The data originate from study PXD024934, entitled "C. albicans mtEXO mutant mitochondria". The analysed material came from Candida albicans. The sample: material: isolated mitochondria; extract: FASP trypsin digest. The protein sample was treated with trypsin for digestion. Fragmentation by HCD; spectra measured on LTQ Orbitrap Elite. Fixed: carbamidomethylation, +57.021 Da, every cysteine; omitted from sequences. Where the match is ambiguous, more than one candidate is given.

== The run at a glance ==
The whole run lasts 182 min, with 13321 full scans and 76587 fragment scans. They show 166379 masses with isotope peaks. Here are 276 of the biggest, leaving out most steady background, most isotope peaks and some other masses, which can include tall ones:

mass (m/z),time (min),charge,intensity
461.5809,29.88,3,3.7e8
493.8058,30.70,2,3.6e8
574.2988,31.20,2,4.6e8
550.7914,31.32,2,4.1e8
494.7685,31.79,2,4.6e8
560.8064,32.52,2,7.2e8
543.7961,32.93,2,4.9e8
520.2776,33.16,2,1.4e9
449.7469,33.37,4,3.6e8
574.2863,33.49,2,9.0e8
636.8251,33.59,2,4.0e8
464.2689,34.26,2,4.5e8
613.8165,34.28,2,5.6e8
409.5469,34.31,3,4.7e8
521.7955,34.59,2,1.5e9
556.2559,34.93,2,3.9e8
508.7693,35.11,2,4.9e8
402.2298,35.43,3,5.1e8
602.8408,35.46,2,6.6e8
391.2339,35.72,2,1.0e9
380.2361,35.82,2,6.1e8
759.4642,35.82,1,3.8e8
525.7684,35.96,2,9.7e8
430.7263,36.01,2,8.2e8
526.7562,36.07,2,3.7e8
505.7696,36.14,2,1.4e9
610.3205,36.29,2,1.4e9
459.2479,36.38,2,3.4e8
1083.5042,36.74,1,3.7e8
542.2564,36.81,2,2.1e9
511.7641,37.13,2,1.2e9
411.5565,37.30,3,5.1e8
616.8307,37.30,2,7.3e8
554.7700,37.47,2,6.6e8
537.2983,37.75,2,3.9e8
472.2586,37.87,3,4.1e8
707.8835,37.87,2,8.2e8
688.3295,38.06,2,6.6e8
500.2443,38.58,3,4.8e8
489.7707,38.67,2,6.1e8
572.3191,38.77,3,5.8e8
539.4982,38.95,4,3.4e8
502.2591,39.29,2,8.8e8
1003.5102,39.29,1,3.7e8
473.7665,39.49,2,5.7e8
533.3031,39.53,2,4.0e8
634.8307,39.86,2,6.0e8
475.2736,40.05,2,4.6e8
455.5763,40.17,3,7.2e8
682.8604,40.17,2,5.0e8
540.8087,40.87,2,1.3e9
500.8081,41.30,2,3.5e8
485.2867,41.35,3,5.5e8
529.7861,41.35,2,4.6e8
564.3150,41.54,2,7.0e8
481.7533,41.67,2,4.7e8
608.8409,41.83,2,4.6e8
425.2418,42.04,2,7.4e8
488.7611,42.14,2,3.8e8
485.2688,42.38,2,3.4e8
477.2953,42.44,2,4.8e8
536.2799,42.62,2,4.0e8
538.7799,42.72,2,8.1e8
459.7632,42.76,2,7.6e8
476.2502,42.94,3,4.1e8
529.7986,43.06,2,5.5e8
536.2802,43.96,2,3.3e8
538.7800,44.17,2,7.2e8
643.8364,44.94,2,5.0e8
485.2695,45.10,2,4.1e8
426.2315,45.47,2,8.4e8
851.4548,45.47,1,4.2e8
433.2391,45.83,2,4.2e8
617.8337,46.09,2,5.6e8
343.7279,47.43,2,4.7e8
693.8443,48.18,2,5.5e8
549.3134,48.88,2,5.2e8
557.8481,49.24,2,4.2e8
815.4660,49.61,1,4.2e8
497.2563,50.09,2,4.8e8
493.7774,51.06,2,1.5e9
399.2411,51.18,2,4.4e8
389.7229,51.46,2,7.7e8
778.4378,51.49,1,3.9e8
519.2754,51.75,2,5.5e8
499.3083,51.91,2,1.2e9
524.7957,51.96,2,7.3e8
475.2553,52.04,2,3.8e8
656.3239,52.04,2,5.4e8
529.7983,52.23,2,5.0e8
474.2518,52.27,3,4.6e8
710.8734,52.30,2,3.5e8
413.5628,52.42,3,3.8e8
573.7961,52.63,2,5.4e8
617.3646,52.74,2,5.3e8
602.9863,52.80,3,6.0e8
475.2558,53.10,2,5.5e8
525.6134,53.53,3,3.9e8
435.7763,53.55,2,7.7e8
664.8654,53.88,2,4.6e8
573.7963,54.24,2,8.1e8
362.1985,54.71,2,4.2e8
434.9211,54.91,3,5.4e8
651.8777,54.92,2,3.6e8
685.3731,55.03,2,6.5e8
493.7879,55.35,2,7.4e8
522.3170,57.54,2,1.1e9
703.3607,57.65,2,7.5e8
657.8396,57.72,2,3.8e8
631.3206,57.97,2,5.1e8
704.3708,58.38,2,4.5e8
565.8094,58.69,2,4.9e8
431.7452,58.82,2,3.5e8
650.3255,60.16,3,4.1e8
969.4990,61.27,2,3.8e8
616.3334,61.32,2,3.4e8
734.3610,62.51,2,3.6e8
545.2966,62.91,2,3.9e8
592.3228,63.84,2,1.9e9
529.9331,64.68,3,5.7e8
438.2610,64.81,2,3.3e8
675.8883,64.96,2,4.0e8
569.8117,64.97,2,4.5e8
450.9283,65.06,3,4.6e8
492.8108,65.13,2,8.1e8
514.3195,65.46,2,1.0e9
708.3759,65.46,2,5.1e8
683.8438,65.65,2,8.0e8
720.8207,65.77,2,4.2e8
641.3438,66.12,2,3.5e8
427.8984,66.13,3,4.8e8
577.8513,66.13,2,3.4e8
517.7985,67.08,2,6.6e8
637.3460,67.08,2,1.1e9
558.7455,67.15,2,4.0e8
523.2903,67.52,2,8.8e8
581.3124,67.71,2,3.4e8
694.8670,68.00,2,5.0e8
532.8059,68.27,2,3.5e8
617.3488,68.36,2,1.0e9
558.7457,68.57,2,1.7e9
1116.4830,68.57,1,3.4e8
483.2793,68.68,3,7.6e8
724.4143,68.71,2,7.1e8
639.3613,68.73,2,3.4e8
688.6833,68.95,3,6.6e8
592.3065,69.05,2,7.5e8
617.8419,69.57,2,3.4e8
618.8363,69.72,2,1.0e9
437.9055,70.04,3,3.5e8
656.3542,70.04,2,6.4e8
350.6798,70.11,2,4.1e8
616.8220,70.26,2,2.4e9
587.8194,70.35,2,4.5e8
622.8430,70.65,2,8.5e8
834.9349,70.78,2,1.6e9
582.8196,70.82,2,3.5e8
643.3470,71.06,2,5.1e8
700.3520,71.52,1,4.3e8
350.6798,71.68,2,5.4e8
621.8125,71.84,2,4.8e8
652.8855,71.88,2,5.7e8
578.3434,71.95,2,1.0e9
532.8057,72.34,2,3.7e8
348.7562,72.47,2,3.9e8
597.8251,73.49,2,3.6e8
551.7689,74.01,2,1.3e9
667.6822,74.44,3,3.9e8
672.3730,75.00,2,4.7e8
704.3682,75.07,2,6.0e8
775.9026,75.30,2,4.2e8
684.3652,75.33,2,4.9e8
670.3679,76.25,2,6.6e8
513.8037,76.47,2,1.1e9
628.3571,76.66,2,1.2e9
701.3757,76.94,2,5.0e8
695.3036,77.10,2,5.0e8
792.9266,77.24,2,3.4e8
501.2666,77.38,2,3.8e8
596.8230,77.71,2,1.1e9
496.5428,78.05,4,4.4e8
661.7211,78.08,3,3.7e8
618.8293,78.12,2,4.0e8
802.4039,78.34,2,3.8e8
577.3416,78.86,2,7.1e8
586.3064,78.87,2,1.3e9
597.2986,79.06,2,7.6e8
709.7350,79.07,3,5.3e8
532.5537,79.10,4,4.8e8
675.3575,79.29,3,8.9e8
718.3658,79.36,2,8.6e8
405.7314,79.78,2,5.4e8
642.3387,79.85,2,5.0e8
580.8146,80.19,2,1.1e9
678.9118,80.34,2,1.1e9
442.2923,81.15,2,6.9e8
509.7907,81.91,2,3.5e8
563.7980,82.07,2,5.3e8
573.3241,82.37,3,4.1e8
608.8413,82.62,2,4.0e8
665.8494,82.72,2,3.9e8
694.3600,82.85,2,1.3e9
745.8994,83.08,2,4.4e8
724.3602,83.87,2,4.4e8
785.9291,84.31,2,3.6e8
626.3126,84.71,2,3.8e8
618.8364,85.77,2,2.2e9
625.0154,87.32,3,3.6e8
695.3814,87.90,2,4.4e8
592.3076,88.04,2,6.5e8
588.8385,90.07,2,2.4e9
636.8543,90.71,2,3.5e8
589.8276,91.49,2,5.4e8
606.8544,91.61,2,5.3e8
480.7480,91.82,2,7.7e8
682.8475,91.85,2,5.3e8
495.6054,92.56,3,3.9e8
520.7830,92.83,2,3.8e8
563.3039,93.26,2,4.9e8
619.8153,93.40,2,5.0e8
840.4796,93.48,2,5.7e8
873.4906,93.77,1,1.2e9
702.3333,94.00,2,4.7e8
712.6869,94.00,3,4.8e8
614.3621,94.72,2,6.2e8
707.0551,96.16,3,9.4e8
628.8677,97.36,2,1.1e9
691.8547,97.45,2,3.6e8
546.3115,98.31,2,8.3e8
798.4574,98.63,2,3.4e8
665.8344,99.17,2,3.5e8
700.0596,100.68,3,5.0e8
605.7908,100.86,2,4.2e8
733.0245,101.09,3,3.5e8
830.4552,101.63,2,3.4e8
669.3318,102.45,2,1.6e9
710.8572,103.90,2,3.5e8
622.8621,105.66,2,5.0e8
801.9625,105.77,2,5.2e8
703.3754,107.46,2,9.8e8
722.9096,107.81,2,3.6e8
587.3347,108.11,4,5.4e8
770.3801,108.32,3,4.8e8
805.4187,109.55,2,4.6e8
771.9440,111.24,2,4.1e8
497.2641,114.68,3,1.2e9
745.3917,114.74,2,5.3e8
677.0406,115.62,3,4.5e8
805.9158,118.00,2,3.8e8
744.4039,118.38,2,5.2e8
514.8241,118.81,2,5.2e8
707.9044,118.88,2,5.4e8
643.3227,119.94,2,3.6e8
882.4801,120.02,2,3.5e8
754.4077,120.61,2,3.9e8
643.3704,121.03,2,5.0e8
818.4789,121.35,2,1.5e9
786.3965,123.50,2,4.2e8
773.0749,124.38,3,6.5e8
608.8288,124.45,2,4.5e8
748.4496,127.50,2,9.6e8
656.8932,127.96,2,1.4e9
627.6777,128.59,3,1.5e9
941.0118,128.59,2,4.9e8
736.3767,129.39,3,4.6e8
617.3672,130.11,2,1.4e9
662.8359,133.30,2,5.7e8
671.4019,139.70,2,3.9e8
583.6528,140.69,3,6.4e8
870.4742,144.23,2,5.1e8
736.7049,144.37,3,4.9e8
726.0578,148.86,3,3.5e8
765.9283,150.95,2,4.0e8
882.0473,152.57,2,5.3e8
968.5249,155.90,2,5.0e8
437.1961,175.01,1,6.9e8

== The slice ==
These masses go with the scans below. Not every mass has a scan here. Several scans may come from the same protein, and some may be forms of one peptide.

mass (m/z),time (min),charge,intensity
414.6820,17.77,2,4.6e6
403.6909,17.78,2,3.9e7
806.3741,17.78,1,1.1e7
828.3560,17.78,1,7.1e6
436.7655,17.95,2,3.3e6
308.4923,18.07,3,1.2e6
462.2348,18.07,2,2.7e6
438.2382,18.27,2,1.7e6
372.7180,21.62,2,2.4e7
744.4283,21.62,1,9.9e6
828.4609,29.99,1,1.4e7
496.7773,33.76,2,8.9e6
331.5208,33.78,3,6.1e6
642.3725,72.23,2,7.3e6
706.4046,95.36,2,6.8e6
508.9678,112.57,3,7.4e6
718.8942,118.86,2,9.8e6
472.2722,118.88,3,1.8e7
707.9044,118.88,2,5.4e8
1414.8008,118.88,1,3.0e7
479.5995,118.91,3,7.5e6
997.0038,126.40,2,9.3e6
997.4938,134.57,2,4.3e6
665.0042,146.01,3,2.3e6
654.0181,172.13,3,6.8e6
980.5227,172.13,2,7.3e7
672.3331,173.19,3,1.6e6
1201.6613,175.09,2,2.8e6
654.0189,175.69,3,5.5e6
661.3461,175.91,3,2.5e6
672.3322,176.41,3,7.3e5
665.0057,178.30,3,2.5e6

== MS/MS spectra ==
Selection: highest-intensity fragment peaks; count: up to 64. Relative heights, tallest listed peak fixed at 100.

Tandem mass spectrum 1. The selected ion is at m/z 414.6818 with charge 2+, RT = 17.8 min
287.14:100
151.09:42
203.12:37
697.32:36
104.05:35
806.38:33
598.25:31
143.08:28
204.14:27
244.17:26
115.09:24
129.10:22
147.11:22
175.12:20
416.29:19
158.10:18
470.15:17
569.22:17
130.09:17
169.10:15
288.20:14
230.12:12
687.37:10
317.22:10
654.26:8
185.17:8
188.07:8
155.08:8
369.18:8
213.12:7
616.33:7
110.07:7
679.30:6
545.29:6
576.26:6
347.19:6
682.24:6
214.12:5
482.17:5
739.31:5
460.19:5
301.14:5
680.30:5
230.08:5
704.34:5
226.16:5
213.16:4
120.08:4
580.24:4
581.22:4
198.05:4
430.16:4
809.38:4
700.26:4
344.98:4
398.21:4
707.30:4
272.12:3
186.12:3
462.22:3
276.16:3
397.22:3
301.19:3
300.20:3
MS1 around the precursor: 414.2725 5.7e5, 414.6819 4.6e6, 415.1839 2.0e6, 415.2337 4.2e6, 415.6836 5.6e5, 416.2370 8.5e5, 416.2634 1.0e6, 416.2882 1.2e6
Peak assignments:
y1 +K: 147.11
y2 +E: 276.16
y3 +A: 347.19
y5 +ND(+21.98): 598.25
y6 +V: 697.32
b4: 482.17
y1-H2O: 129.10
y1-NH3: 130.09
y5-H2O: 580.24
y5-NH3: 581.22
y6-H2O: 679.30
y6-NH3: 680.30
a2: 203.12
M immonium: 104.05
Sequence: MVNDAEK plus a sodium ion in place of a proton (+21.982 Da), site not determined, 90%
Source protein: Heat shock protein SSC1, mitochondrial (SSC1, P83784)

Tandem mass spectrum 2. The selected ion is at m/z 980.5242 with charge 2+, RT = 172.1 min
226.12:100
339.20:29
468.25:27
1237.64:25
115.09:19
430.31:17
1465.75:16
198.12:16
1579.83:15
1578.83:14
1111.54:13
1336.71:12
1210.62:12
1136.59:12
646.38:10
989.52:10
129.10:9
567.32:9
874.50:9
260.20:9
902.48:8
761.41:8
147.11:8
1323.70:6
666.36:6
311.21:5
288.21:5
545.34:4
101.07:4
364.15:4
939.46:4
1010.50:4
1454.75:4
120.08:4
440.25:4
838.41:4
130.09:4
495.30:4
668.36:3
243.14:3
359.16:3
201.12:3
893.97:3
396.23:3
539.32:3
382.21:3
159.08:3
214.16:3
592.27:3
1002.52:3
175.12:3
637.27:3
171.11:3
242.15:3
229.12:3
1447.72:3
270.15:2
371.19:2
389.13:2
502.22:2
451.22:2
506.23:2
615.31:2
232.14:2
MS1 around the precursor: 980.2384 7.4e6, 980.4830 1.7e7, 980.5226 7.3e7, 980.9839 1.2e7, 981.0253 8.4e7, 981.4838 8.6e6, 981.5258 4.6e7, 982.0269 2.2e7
Peak assignments:
y1 +K: 147.11
y2 +I: 260.20
y4 +GI: 430.31
y5 +D: 545.34
y6 +T: 646.38
y7 +D: 761.41
y8 +I: 874.50
y9 +D: 989.52
y10 +F: 1136.59
y11 +T: 1237.64
y12 +V: 1336.71
y13 +E: 1465.75
y14 +I: 1578.83
y16++ +PQ: 902.48
b4: 382.21
b5 +I: 495.30
y1-NH3: 130.09
y16-NH3++: 893.97
a2: 129.10
int(PQI): 339.20
int(TFD): 364.15
int(QIE): 371.19
int(DTDG): 389.13
int(PQIE): 468.25
int(PQIEV): 567.32
int(PQIEVT): 668.36
Q immonium: 101.07
F immonium: 120.08
y14 iso1: 1579.83
Sequence: GVPQIEVTFDIDTDGIIK, 99%
Source protein: Heat shock protein SSC1, mitochondrial (SSC1, P83784)
Looks chimeric with: TGEAFMIVTATGDSTFVGR, 2+, precursor 980.48. Ions: b2 159.08, y1 175.12, y2 232.14, b4 359.16, b5 506.23, b6 637.27, y6 666.36, y8 838.41, y9 939.46, y10 1010.50, y11 1111.54, y12 1210.62, y13 1323.70, y14 1454.75

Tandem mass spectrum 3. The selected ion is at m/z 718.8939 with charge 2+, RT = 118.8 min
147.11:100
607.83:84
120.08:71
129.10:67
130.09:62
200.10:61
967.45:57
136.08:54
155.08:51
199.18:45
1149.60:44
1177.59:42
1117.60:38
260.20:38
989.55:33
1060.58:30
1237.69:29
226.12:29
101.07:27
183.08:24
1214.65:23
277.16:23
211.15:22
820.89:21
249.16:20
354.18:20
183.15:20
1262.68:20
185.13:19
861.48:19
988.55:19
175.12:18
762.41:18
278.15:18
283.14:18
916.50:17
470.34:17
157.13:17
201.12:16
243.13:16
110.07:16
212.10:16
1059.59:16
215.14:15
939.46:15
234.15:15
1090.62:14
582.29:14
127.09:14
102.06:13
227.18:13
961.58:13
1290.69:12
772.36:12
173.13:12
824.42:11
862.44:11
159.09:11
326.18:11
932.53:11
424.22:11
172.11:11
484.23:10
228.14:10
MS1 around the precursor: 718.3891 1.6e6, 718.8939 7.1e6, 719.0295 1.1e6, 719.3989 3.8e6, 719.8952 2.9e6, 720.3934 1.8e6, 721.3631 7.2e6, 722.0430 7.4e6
Peak assignments:
y1 +K: 147.11
y2 +I: 260.20
y4 +PL: 470.34
y8: 961.58
y9 +E: 1090.62
y10 +F: 1237.69
b2 +AQ: 200.10
b8: 967.45
b10 +PL: 1177.59
b11 +I: 1290.69
y1-H2O: 129.10
y1-NH3: 130.09
b2-NH3: 183.08
a2: 172.11
a8: 939.46
a10: 1149.60
a11: 1262.68
Q immonium: 101.07
E immonium: 102.06
F immonium: 120.08
Sequence: AQFEQLVEPLIK and a sodium ion in place of a proton (+21.982 Da), position not fixed by the fragments, 90%
Source protein: Heat shock protein SSC1, mitochondrial (SSC1, P83784)

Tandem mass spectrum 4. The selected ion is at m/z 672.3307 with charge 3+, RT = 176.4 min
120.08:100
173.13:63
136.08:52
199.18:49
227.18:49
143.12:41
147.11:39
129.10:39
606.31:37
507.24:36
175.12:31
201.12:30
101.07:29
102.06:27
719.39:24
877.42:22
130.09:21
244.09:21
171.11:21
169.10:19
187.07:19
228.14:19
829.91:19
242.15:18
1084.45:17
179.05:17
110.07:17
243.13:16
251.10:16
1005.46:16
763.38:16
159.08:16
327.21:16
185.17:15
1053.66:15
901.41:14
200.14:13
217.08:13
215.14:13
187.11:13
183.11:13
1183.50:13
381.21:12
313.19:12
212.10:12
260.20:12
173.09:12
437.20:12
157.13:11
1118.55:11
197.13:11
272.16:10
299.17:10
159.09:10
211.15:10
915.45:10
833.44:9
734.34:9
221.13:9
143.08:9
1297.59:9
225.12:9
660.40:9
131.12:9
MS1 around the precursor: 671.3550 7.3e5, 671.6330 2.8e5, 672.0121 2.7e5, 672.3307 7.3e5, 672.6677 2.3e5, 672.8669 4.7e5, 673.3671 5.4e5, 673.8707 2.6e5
Peak assignments:
y1 +R: 175.12
y5: 507.24
y6 +V: 606.31
y7 +L: 719.39
y16++: 829.91
b2 +DA: 187.07
b3 +G: 244.09
b11: 1084.45
b12 +V: 1183.50
a2: 159.08
E immonium: 102.06
Sequence: DAGLSTSDVSEVILVGGMSR plus a sodium ion in place of a proton (+21.982 Da), site not determined, 40%
Source protein: Heat shock protein SSC1, mitochondrial (SSC1, P83784), if the peptide is right

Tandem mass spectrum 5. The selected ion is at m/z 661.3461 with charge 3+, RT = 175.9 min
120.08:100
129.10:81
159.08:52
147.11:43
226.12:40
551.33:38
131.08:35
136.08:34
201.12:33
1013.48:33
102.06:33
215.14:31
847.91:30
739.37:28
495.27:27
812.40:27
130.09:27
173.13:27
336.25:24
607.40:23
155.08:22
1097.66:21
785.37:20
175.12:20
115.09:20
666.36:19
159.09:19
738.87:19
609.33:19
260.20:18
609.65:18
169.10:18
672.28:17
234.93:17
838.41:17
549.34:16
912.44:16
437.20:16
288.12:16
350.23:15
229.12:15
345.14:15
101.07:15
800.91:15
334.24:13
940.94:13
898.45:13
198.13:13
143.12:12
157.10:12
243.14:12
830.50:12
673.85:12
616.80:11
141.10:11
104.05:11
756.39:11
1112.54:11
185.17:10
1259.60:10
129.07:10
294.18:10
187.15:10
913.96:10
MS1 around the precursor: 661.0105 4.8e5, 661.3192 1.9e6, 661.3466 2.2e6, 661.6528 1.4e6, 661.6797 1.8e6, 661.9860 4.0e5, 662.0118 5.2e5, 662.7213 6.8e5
Peak assignments:
y1 +K: 147.11
y2 +I: 260.20
y3++ +I: 187.15
y14++: 800.91
b2 +GV: 157.10
y1-NH3: 130.09
a2: 129.10
Q immonium: 101.07
E immonium: 102.06
F immonium: 120.08
Sequence: GVPQIEVTFDIDTDGIIK and a sodium ion in place of a proton (+21.982 Da), position not fixed by the fragments, 40%
Source protein: Heat shock protein SSC1, mitochondrial (SSC1, P83784), if the peptide is right

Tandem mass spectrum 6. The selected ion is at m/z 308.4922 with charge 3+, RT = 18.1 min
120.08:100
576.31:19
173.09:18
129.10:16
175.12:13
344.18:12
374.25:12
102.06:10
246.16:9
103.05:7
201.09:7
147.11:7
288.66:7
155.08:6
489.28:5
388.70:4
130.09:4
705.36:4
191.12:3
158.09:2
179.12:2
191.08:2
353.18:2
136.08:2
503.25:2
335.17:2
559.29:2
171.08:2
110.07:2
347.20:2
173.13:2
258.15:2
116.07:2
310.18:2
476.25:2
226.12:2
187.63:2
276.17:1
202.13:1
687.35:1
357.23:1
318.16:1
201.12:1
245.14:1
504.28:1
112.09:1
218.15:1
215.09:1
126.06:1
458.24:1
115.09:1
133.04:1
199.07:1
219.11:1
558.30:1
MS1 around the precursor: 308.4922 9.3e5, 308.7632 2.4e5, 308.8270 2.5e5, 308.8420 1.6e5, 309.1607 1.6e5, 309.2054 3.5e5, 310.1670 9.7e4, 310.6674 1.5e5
Peak assignments:
y1 +R: 175.12
y2 +A: 246.16
y3 +K: 374.25
y3++: 187.63
y4 +D: 489.28
y4++: 245.14
y5 +S: 576.31
y5++: 288.66
y6 +E: 705.36
y6++: 353.18
y7++ +A: 388.70
b2 +FA: 219.11
y1-NH3: 158.09
y3-NH3: 357.23
y3-NH3++: 179.12
y5-H2O: 558.30
y5-NH3: 559.29
y6-H2O: 687.35
y6-H2O++: 344.18
a2: 191.12
int(AE-CO): 173.09
int(AE): 201.09
E immonium: 102.06
R-NH3 immonium: 112.09
F immonium: 120.08
Sequence: FAESDKAR, 99%
Source protein: Heat shock protein SSC1, mitochondrial (SSC1, P83784)

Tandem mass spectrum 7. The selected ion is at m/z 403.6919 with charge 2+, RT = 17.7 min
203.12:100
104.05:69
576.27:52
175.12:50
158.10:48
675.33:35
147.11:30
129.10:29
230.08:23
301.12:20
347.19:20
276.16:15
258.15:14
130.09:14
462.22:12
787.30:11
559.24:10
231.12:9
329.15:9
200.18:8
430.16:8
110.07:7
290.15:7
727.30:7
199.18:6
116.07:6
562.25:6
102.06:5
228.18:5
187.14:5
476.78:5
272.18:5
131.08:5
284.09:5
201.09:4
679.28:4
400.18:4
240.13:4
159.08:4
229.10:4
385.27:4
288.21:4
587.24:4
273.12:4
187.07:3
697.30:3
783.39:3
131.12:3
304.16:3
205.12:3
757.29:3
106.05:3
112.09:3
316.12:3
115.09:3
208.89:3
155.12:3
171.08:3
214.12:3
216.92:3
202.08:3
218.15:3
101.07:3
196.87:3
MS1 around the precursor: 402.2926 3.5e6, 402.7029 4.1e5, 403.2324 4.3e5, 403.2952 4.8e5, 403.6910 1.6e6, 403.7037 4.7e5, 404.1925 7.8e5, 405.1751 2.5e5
Against scan 1, this peptide measures about 21.98 Da lighter. The peaks in common include that scan's y1, y2 and y3. Moved by the same mass: scan 1's y5 to 576.27, y6 to 675.33.
Peak assignments:
y1 +K: 147.11
y2 +E: 276.16
y3 +A: 347.19
y4 +D: 462.22
y5 +N: 576.27
y6 +V: 675.33
b2 +MV: 231.12
y1-H2O: 129.10
y1-NH3: 130.09
y2-H2O: 258.15
y5-NH3: 559.24
a2: 203.12
int(DA-CO): 159.08
int(DA): 187.07
int(AE): 201.09
int(ND-CO): 202.08
int(VN): 214.12
int(ND): 230.08
int(NDA): 301.12
int(DAE): 316.12
int(VND): 329.15
int(VNDA): 400.18
int(NDAE): 430.16
E immonium: 102.06
M immonium: 104.05
Sequence: MVNDAEK, 99%
Source protein: Heat shock protein SSC1, mitochondrial (SSC1, P83784)

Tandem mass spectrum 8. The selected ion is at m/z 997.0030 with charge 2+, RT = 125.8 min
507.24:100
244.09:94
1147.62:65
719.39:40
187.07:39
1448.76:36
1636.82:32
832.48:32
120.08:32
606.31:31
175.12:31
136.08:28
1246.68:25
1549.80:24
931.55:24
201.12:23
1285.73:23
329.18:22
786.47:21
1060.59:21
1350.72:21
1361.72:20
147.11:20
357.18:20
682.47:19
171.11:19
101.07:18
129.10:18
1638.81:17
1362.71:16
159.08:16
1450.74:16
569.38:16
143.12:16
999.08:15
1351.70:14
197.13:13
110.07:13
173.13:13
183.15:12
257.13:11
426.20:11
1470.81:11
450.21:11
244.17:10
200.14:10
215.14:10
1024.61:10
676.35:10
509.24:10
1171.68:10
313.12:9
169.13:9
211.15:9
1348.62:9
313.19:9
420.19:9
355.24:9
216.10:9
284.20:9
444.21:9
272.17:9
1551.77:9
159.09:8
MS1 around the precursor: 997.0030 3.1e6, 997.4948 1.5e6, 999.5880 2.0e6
Peak assignments:
y1 +R: 175.12
y4 +GMS: 450.21
y5 +G: 507.24
y6 +V: 606.31
y7 +L: 719.39
y8 +I: 832.48
y9 +V: 931.55
y10 +E: 1060.59
y11 +S: 1147.62
y12 +V: 1246.68
y13 +D: 1361.72
y14 +S: 1448.76
y15 +T: 1549.80
y16 +S: 1636.82
b2 +DA: 187.07
b3 +G: 244.09
b4 +L: 357.18
b5 +S: 444.21
b5-H2O: 426.20
a2: 159.08
a3: 216.10
a4: 329.18
int(GL-CO): 143.12
int(GL): 171.11
int(LS-CO): 173.13
int(LS): 201.12
Sequence: DAGLSTSDVSEVILVGGMSR, 99%
Source protein: Heat shock protein SSC1, mitochondrial (SSC1, P83784)

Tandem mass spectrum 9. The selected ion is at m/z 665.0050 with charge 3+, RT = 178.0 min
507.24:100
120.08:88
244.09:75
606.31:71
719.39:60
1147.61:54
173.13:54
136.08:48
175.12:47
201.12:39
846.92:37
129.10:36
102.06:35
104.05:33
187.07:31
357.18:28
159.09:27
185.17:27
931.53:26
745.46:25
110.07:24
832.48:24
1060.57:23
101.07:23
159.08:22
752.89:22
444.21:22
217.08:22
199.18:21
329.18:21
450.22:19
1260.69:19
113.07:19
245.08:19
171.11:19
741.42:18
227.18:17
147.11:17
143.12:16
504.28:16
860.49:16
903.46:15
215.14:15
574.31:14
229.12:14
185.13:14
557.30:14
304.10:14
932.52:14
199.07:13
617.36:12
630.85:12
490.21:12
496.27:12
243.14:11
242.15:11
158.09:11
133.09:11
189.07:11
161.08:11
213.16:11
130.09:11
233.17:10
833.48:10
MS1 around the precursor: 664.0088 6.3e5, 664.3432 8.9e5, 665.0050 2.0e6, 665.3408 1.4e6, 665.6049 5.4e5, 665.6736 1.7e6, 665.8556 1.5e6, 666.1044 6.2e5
Same neutral mass as scan 8, in a different charge state, but 52 min later. Recurring here: that scan's b4, b5, y1, y4, y5, y6, y7 and y8.
Peak assignments:
y1 +R: 175.12
y4 +GMS: 450.22
y5 +G: 507.24
y6 +V: 606.31
y7 +L: 719.39
y8 +I: 832.48
b2 +DA: 187.07
b3 +G: 244.09
b4 +L: 357.18
b5 +S: 444.21
y1-NH3: 158.09
y5-NH3: 490.21
a2: 159.08
a4: 329.18
int(GL-CO): 143.12
int(GM-CO): 161.08
int(GL): 171.11
int(LS-CO): 173.13
int(VI-CO): 185.17
int(GM): 189.07
int(SE-H2O): 199.07
int(IL-CO): 199.18
int(LS): 201.12
int(VI): 213.16
int(SE): 217.08
int(IL): 227.18
int(EV): 229.12
int(AGL): 242.15
E immonium: 102.06
M immonium: 104.05
Sequence: DAGLSTSDVSEVILVGGMSR, 99%
Source protein: Heat shock protein SSC1, mitochondrial (SSC1, P83784)

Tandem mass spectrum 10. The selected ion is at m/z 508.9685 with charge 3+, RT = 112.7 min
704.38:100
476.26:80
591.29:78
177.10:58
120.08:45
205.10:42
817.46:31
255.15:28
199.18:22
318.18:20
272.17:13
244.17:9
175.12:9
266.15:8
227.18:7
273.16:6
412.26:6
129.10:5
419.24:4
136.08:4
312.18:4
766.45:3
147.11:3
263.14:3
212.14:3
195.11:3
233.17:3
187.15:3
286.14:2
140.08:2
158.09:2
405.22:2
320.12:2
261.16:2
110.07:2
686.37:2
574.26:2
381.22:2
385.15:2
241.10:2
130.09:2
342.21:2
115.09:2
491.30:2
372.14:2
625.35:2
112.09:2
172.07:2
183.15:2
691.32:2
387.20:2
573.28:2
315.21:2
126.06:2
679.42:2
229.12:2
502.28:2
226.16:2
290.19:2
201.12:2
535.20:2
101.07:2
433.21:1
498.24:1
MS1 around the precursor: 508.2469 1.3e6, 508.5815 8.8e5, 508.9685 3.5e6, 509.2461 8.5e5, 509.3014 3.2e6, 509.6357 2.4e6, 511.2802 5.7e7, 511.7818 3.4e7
Peak assignments:
y1 +K: 147.11
y2 +P: 244.17
y3 +A: 315.21
y4 +P: 412.26
y7 +GIP: 679.42
y8 +S: 766.45
b2 +LI: 227.18
y1-H2O: 129.10
y1-NH3: 130.09
y2-H2O: 226.16
b4-NH3: 381.22
a2: 199.18
F immonium: 120.08
Sequence: LIGNFTLSGIPPAPK, 99%
Source protein: Heat shock protein SSC1, mitochondrial (SSC1, P83784)

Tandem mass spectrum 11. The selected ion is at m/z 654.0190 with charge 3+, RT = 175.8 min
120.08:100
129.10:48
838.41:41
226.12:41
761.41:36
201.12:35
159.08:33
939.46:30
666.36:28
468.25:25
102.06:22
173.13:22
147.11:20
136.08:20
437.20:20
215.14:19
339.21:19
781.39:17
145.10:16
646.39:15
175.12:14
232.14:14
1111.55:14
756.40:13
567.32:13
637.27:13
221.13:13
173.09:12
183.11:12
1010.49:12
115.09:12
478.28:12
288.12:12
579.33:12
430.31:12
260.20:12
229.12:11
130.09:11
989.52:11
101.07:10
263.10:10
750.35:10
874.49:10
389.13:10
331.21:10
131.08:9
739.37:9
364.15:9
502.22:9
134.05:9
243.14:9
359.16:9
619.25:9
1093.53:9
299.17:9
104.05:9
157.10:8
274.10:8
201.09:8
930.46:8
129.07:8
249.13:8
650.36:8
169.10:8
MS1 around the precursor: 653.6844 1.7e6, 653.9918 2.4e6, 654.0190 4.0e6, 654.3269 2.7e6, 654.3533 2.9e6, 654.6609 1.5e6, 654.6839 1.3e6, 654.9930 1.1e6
Same neutral mass as scan 2, in a different charge state, but 4 min later. The peaks in common include that scan's y1, y2, y4, y6, y7, y8 and y9.
Peak assignments:
y1 +K: 147.11
y2 +I: 260.20
y4 +GI: 430.31
y6 +TD: 646.39
y7 +D: 761.41
y8 +I: 874.49
y9 +D: 989.52
b2 +GV: 157.10
y1-NH3: 130.09
a2: 129.10
int(TDG): 274.10
int(PQI): 339.21
int(TFD): 364.15
int(DTDG): 389.13
int(PQIE): 468.25
int(PQIEV): 567.32
Q immonium: 101.07
E immonium: 102.06
F immonium: 120.08
Sequence: GVPQIEVTFDIDTDGIIK, 90%
Source protein: Heat shock protein SSC1, mitochondrial (SSC1, P83784)
Looks chimeric with: TGEAFMIVTATGDSTFVGR, 3+, precursor 653.99. Ions: b2 159.08, y1 175.12, y2 232.14, b3 288.12, y3 331.21, b4 359.16, y5 579.33, b6 637.27, y6 666.36, b7 750.35, y7 781.39, y8 838.41, y9 939.46, y10 1010.49, y11 1111.55

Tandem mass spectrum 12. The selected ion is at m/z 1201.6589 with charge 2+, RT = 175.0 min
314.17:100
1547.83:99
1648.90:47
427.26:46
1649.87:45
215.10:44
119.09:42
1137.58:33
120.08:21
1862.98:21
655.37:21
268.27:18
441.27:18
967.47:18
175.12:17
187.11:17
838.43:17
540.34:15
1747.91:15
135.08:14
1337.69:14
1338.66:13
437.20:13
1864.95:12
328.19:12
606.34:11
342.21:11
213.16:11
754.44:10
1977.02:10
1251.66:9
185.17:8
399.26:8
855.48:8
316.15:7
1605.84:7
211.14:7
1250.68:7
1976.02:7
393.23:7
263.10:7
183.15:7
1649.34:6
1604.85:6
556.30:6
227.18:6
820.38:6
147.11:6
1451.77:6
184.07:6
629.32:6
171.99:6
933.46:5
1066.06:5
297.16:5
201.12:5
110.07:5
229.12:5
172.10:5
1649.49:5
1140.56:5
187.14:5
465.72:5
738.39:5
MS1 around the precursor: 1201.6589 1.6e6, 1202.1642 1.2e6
Peak assignments:
y1 +R: 175.12
y3 +FA: 393.23
y6 +GGV: 606.34
y8 +TM: 838.43
y9 +E: 967.47
y11 +GI: 1137.58
y12 +L: 1250.68
y13 +S: 1337.69
y15 +PL: 1547.83
y16 +T: 1648.90
y18 +DV: 1862.98
b2 +DV: 215.10
b3 +V: 314.17
b4 +L: 427.26
b5 +L: 540.34
b6 +D: 655.37
b7 +V: 754.44
b8 +T: 855.48
a2: 187.11
a4: 399.26
int(PL-CO): 183.15
int(VL-CO): 185.17
int(VT): 201.12
int(PL): 211.14
int(VL): 213.16
int(LL): 227.18
int(LD): 229.12
int(DVT): 316.15
int(LDV): 328.19
int(LLD): 342.21
int(VLLD): 441.27
F immonium: 120.08
Sequence: DVVLLDVTPLSLGIETMGGVFAR, 99%
Source protein: Heat shock protein SSC1, mitochondrial (SSC1, P83784)

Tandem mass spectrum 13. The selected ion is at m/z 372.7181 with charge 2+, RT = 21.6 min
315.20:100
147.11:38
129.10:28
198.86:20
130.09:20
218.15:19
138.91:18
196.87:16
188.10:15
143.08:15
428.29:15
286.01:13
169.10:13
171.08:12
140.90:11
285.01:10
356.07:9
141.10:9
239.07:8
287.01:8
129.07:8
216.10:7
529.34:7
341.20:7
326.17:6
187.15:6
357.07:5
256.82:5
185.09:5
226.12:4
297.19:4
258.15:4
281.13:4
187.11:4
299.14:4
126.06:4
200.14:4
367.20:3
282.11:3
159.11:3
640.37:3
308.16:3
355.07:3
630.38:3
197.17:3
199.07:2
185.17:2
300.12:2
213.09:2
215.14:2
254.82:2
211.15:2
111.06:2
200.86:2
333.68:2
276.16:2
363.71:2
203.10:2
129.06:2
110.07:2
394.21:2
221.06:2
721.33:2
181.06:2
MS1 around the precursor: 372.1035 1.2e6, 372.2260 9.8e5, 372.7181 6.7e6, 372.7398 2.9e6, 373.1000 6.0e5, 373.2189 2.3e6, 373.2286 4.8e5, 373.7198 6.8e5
Peak assignments:
y1 +K: 147.11
y2 +A: 218.15
y3 +P: 315.20
y4 +I: 428.29
y5 +T: 529.34
y6 +T: 630.38
b2 +NT: 216.10
y1-H2O: 129.10
y1-NH3: 130.09
y2-H2O: 200.14
y3-H2O: 297.19
b2-NH3: 199.07
b3-H2O: 299.14
b3-NH3: 300.12
a2: 188.10
prec-H2O++: 363.71
int(PA-CO): 141.10
int(PA): 169.10
int(TT-H2O): 185.09
int(TI-CO): 187.15
int(TT): 203.10
int(IP): 211.15
int(TI): 215.14
Sequence: NTTIPAK, 99%
Source protein: Heat shock protein SSC1, mitochondrial (SSC1, P83784)

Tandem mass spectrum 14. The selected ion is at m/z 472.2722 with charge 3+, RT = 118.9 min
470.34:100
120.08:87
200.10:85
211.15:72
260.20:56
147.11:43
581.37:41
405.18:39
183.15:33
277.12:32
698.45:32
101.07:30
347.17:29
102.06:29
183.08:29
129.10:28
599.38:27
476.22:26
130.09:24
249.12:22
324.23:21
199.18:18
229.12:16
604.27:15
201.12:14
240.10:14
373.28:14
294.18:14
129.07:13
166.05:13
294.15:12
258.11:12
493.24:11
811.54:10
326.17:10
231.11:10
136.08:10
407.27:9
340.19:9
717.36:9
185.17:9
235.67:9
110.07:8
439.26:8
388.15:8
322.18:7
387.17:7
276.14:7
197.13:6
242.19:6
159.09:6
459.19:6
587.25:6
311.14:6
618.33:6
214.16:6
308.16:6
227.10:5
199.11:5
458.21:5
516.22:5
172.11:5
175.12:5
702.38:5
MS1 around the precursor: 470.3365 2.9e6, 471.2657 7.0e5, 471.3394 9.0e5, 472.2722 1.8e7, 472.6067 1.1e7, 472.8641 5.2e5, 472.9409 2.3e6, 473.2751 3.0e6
Relative to scan 3, this peptide measures about 21.98 Da lighter. The peaks in common include scan 3's b2, y1, y2 and y4.
Peak assignments:
y1 +K: 147.11
y2 +I: 260.20
y3 +L: 373.28
y4 +P: 470.34
y4++: 235.67
y5 +E: 599.38
y6 +V: 698.45
y7 +L: 811.54
b2 +AQ: 200.10
b3 +F: 347.17
b4 +E: 476.22
b5 +Q: 604.27
b6 +L: 717.36
y1-H2O: 129.10
y1-NH3: 130.09
y2-H2O: 242.19
y5-H2O: 581.37
b2-NH3: 183.08
b4-H2O: 458.21
b4-NH3: 459.19
b5-NH3: 587.25
a2: 172.11
int(PL-CO): 183.15
int(EP-CO): 199.11
int(VE-CO): 201.12
int(PL): 211.15
int(EP): 227.10
int(VE): 229.12
int(EQ-H2O): 240.10
int(FE-CO): 249.12
int(EQ): 258.11
int(QF): 276.14
int(FE): 277.12
int(VEP-H2O): 308.16
int(EPL-H2O): 322.18
int(PLI): 324.23
int(VEP): 326.17
int(EPL): 340.19
int(QFE-H2O): 387.17
int(QFE): 405.18
int(LVEP): 439.26
Q immonium: 101.07
E immonium: 102.06
F immonium: 120.08
Sequence: AQFEQLVEPLIK, 99%
Source protein: Heat shock protein SSC1, mitochondrial (SSC1, P83784)

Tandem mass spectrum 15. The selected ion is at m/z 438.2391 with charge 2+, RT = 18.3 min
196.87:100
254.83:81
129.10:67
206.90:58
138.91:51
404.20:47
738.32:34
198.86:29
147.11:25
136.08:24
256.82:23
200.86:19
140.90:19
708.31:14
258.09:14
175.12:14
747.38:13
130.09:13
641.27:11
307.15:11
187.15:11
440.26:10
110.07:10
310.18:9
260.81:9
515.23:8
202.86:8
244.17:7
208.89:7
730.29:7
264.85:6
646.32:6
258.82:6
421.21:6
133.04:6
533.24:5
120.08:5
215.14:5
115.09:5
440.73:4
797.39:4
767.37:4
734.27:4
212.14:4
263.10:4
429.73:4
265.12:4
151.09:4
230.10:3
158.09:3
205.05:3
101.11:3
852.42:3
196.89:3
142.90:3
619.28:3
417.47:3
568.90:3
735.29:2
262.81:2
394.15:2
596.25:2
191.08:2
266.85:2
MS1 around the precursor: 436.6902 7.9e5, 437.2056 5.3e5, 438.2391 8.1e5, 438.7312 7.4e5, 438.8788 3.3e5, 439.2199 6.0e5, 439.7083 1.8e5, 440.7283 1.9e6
Peak assignments:
y1 +K: 147.11
y2 +C: 307.15
y3 +P: 404.20
y4 +E: 533.24
y5 +I: 646.32
y6 +T: 747.38
y1-H2O: 129.10
y1-NH3: 130.09
y4-H2O: 515.23
b2-H2O: 212.14
a1: 101.11
prec-NH3++: 429.73
C(cam) immonium: 133.04
Sequence: KTIEPCK, 99%
Source protein: Heat shock protein SSC1, mitochondrial (SSC1, P83784)

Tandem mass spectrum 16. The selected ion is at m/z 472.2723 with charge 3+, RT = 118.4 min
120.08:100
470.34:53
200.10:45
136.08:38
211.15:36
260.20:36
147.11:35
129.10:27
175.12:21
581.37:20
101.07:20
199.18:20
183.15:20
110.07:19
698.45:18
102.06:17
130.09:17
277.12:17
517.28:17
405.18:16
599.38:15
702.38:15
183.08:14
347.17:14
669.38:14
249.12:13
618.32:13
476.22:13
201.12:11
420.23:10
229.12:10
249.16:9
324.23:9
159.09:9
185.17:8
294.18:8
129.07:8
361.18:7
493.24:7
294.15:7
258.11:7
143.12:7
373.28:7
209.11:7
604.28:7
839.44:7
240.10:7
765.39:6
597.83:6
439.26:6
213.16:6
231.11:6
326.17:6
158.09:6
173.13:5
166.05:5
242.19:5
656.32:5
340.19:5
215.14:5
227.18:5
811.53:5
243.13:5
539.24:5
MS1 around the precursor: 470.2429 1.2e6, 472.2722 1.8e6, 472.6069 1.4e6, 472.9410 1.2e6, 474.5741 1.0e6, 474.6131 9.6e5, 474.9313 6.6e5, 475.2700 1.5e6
Same precursor as scan 14. Recurring here: that scan's b5, y1, y2, y3, y4, y5, y6 and y7.
Peak assignments:
y1 +K: 147.11
y2 +I: 260.20
y3 +L: 373.28
y4 +P: 470.34
y5 +E: 599.38
y6 +V: 698.45
y7 +L: 811.53
b2 +AQ: 200.10
b3 +F: 347.17
b4 +E: 476.22
b5 +Q: 604.28
y1-H2O: 129.10
y1-NH3: 130.09
y2-H2O: 242.19
y5-H2O: 581.37
b2-NH3: 183.08
int(PL-CO): 183.15
int(LV-CO): 185.17
int(LI-CO): 199.18
int(VE-CO): 201.12
int(PL): 211.15
int(LV): 213.16
int(LI): 227.18
int(VE): 229.12
int(EQ-H2O): 240.10
int(FE-CO): 249.12
int(EQ): 258.11
int(FE): 277.12
int(PLI): 324.23
int(VEP): 326.17
int(EPL): 340.19
int(QFE): 405.18
int(LVEP): 439.26
Q immonium: 101.07
E immonium: 102.06
F immonium: 120.08
Sequence: AQFEQLVEPLIK, 99%
Source protein: Heat shock protein SSC1, mitochondrial (SSC1, P83784)

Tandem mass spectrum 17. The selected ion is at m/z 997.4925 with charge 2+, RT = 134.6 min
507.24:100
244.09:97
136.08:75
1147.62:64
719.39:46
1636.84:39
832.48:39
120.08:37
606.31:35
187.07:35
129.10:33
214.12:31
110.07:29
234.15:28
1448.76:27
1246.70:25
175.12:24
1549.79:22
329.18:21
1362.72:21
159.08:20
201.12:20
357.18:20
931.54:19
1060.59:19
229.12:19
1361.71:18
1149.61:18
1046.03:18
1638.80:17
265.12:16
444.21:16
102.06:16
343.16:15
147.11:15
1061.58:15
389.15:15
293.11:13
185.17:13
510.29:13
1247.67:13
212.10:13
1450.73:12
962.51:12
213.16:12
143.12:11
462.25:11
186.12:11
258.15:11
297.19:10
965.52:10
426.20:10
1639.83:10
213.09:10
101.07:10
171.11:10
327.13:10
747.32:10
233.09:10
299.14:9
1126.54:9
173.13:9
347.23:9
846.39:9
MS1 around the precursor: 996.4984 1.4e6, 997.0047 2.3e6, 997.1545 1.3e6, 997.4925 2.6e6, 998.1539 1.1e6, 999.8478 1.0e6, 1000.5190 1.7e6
Peak assignments:
y1 +R: 175.12
y5: 507.24
y6 +V: 606.31
y7 +L: 719.39
y8 +I: 832.48
y9 +V: 931.54
y10 +E: 1060.59
y11 +S: 1147.62
y12 +V: 1246.70
y13 +D: 1361.71
y14 +S: 1448.76
y15 +T: 1549.79
y16 +S: 1636.84
b2 +DA: 187.07
b3 +G: 244.09
b4 +L: 357.18
b5 +S: 444.21
b8 +TSD: 747.32
b9 +V: 846.39
b5-H2O: 426.20
a2: 159.08
a4: 329.18
int(GL-CO): 143.12
int(GL): 171.11
int(LS-CO): 173.13
int(VI-CO): 185.17
int(LS): 201.12
int(VI): 213.16
int(VGG): 214.12
int(EV): 229.12
int(GLS): 258.15
E immonium: 102.06
y13 iso1: 1362.72
Sequence: DAGLSTSDVSEVILVGGMSR isolated at M+1, 40%
Source protein: Heat shock protein SSC1, mitochondrial (SSC1, P83784), if the peptide is right

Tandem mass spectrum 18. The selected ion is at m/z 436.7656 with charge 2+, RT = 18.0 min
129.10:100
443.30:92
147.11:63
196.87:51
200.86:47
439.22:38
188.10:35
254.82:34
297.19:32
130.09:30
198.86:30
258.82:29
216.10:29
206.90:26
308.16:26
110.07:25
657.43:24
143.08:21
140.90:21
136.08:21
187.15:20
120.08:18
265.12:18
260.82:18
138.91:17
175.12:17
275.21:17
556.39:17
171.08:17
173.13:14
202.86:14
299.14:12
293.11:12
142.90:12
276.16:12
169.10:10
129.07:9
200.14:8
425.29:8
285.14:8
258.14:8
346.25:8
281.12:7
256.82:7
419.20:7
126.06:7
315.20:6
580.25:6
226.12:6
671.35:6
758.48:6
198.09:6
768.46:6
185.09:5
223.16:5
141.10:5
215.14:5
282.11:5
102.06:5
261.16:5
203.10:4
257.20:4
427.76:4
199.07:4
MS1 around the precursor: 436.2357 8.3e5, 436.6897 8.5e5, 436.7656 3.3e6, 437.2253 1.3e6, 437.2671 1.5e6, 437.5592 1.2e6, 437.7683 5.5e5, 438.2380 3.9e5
Relative to scan 13, this peptide measures about 128.10 Da heavier. Recurring here: that scan's b2 and y1. Moved by the same mass: scan 13's y2 to 346.25 (y3 here), y3 to 443.30 (y4 here), y4 to 556.39 (y5 here), y5 to 657.43 (y6 here), y6 to 758.48 (y7 here).
Peak assignments:
y1 +K: 147.11
y2 +K: 275.21
y3 +A: 346.25
y4 +P: 443.30
y5 +I: 556.39
y6 +T: 657.43
y7 +T: 758.48
b2 +NT: 216.10
y1-H2O: 129.10
y1-NH3: 130.09
y2-H2O: 257.20
y4-H2O: 425.29
b2-H2O: 198.09
b2-NH3: 199.07
b3-H2O: 299.14
a2: 188.10
prec-H2O++: 427.76
int(PAK): 297.19
Sequence: NTTIPAKK, 99%
Source protein: Heat shock protein SSC1, mitochondrial (SSC1, P83784)

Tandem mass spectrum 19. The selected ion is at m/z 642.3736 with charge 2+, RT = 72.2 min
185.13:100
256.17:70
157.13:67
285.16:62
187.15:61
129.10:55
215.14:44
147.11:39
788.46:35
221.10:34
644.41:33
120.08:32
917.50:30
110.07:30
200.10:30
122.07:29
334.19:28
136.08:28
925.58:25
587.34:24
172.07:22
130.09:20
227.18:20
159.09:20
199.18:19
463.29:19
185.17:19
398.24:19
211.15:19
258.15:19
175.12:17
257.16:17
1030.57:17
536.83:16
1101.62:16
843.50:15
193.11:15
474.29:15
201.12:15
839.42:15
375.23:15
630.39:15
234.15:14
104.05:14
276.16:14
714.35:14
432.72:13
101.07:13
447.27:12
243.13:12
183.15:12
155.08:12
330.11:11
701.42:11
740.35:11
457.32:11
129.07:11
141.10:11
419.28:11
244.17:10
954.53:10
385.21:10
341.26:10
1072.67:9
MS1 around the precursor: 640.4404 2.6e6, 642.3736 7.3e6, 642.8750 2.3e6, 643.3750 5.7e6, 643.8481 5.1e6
Peak assignments:
y1 +K: 147.11
y3 +EV: 375.23
y9: 843.50
b2 +GA: 129.07
b3 +A: 200.10
y1-H2O: 129.10
y1-NH3: 130.09
y10-NH3: 954.53
a2: 101.07
Sequence: GAAIQGGILAGEVK, 50%
Source protein: Heat shock protein SSC1, mitochondrial (SSC1, P83784), if the peptide is right

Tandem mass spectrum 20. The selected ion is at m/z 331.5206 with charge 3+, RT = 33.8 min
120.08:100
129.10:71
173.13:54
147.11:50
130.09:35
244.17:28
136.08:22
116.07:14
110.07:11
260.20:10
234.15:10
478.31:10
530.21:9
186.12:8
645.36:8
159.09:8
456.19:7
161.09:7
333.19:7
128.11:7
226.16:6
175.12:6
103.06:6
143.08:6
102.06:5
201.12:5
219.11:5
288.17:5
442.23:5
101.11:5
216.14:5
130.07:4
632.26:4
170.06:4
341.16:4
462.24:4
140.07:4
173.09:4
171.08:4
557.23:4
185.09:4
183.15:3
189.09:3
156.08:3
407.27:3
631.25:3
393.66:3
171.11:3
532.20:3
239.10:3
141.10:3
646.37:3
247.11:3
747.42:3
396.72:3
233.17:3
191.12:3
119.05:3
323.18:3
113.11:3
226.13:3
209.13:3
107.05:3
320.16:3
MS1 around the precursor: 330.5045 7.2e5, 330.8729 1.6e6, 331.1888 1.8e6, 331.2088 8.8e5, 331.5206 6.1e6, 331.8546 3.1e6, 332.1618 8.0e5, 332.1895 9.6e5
Peak assignments:
y1 +K: 147.11
y2 +S: 234.15
y6: 645.36
y6++: 323.18
y7++ +F: 396.72
b2 +SI: 201.12
y1-H2O: 129.10
y1-NH3: 130.09
y2-H2O: 216.14
y4-H2O: 442.23
a2: 173.13
int(PS): 185.09
int(GK): 186.12
int(FGK): 333.19
int(FGKE): 462.24
K immonium: 101.11
E immonium: 102.06
F immonium: 120.08
Sequence: SIFGKEPSK, 95%
Source protein: Heat shock protein SSC1, mitochondrial (SSC1, P83784)

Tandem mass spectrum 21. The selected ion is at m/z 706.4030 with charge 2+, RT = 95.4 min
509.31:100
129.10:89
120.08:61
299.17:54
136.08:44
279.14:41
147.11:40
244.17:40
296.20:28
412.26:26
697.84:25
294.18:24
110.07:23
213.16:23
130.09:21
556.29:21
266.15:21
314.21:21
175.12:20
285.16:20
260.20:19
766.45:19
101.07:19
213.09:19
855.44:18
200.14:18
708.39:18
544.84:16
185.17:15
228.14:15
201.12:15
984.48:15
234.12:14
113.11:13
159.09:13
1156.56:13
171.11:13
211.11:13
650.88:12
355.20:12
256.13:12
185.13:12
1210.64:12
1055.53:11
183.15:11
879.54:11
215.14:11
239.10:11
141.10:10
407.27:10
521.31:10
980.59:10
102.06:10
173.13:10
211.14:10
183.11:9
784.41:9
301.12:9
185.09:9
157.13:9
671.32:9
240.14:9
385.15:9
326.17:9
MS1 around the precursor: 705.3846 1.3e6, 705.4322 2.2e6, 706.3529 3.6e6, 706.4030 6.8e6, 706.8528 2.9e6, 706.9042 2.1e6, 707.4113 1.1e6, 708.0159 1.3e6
Relative to scan 10, this peptide measures about 113.09 Da lighter. Recurring here: that scan's y1, y2, y4 and y8.
Peak assignments:
y1 +K: 147.11
y2 +P: 244.17
y4 +PA: 412.26
y5 +P: 509.31
y8 +SGI: 766.45
y9 +L: 879.54
y10 +T: 980.59
b2 +IG: 171.11
b3 +N: 285.16
y1-H2O: 129.10
y1-NH3: 130.09
int(PPA): 266.15
int(SGIP): 355.20
F immonium: 120.08
Sequence: IGNFTLSGIPPAPK, 99%
Source protein: Heat shock protein SSC1, mitochondrial (SSC1, P83784)

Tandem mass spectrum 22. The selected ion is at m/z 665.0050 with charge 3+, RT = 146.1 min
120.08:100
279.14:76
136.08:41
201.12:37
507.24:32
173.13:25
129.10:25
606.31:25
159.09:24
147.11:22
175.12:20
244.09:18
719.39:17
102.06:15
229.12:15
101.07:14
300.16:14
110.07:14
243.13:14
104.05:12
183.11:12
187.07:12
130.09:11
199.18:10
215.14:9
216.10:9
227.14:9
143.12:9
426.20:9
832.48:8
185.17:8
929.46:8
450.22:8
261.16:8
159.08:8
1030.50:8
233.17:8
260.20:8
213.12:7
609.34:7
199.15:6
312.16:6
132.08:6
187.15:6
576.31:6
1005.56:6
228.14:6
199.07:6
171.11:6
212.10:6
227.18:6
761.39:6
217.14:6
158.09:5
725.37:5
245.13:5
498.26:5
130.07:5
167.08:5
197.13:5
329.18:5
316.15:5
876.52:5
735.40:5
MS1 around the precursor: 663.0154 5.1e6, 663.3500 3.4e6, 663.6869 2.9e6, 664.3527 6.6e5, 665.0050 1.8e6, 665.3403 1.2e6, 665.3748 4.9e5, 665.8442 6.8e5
Same precursor as scan 9, but 32 min earlier. Shared peaks include scan 9's b2, b3, y1, y4, y5, y6, y7 and y8.
Peak assignments:
y1 +R: 175.12
y4 +GMS: 450.22
y5 +G: 507.24
y6 +V: 606.31
y7 +L: 719.39
y8 +I: 832.48
b2 +DA: 187.07
b3 +G: 244.09
y1-NH3: 158.09
y2-NH3: 245.13
b5-H2O: 426.20
a2: 159.08
a3: 216.10
int(VSE): 316.15
int(AGLS): 329.18
E immonium: 102.06
M immonium: 104.05
Sequence: DAGLSTSDVSEVILVGGMSR, 90%
Source protein: Heat shock protein SSC1, mitochondrial (SSC1, P83784)

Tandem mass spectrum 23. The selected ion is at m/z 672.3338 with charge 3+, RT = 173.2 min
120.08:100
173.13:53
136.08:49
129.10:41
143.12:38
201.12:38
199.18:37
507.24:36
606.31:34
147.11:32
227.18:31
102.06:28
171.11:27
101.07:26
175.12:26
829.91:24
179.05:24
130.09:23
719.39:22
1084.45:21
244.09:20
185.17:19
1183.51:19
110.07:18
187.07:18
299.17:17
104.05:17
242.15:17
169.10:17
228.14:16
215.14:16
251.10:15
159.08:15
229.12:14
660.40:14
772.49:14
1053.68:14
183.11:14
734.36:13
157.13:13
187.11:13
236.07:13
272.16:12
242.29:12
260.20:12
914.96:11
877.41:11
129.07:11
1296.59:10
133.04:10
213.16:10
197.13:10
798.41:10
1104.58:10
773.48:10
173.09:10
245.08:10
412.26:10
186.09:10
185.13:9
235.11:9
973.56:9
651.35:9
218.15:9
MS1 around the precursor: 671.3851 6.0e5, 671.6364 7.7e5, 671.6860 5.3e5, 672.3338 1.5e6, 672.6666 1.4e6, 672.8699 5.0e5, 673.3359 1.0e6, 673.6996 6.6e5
Peak assignments:
y1 +R: 175.12
y5: 507.24
y6 +V: 606.31
y7 +L: 719.39
y16++: 829.91
y18++ +GL: 914.96
b2 +DA: 187.07
b3 +G: 244.09
b11: 1084.45
b12 +V: 1183.51
b13 +I: 1296.59
a2: 159.08
int(AGL): 242.15
E immonium: 102.06
M immonium: 104.05
Sequence: DAGLSTSDVSEVILVGGMSR plus a sodium ion in place of a proton (+21.982 Da), site not determined, 40%
Source protein: Heat shock protein SSC1, mitochondrial (SSC1, P83784), if the peptide is right

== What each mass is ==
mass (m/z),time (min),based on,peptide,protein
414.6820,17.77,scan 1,"MVNDAEK, carrying a sodium ion in place of a proton (+21.982 Da) at an undetermined site",SSC1
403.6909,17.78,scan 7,MVNDAEK,SSC1
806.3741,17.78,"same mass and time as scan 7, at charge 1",MVNDAEK,SSC1
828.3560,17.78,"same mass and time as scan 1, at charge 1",MVNDAEK + a sodium ion in place of a proton (+21.982 Da) (site open),SSC1
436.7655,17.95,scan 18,NTTIPAKK,SSC1
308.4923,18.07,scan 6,FAESDKAR,SSC1
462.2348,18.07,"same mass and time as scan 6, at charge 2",FAESDKAR,SSC1
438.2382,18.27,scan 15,KTIEPCK,SSC1
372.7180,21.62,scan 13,NTTIPAK,SSC1
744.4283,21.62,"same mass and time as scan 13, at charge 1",NTTIPAK,SSC1
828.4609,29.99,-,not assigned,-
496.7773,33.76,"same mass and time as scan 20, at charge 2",SIFGKEPSK,SSC1
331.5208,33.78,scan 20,SIFGKEPSK,SSC1
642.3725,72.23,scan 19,GAAIQGGILAGEVK (uncertain),"SSC1, if the peptide is right"
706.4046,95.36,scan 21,IGNFTLSGIPPAPK,SSC1
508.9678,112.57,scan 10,LIGNFTLSGIPPAPK,SSC1
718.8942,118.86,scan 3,AQFEQLVEPLIK with a sodium ion in place of a proton (+21.982 Da); the site is not settled,SSC1
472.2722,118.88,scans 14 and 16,AQFEQLVEPLIK,SSC1
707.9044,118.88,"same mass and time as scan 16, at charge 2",AQFEQLVEPLIK,SSC1
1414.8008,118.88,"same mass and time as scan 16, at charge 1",AQFEQLVEPLIK,SSC1
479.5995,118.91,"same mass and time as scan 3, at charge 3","AQFEQLVEPLIK plus a sodium ion in place of a proton (+21.982 Da), site not determined",SSC1
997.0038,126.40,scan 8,DAGLSTSDVSEVILVGGMSR,SSC1
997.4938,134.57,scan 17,DAGLSTSDVSEVILVGGMSR isolated at M+1 (only a guess),"SSC1, if the peptide is right"
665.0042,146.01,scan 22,DAGLSTSDVSEVILVGGMSR,SSC1
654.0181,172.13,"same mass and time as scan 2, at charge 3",GVPQIEVTFDIDTDGIIK,SSC1
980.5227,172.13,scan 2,GVPQIEVTFDIDTDGIIK,SSC1
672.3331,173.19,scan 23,"DAGLSTSDVSEVILVGGMSR, carrying a sodium ion in place of a proton (+21.982 Da) at an undetermined site (only a guess)","SSC1, if the peptide is right"
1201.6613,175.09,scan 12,DVVLLDVTPLSLGIETMGGVFAR,SSC1
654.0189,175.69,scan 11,GVPQIEVTFDIDTDGIIK,SSC1
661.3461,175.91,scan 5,GVPQIEVTFDIDTDGIIK with a sodium ion in place of a proton (+21.982 Da); the site is not settled (only a guess),"SSC1, if the peptide is right"
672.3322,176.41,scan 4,"DAGLSTSDVSEVILVGGMSR, carrying a sodium ion in place of a proton (+21.982 Da) at an undetermined site (only a guess)","SSC1, if the peptide is right"
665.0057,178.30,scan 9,DAGLSTSDVSEVILVGGMSR,SSC1

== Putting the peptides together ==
- Scans 1, 2, 3, 6, 7, 8, 9, 10, 11, 12, 13, 14, 15, 16, 18, 20, 21 and 22: 12 peptides of Heat shock protein SSC1, mitochondrial (SSC1, P83784). These scans cover residues 327-345, 350-369, 379-387, 412-434, 439-446, 477-509 and 539-553 of its 648 residues. Scans 4, 5, 17, 19 and 23 may belong here too.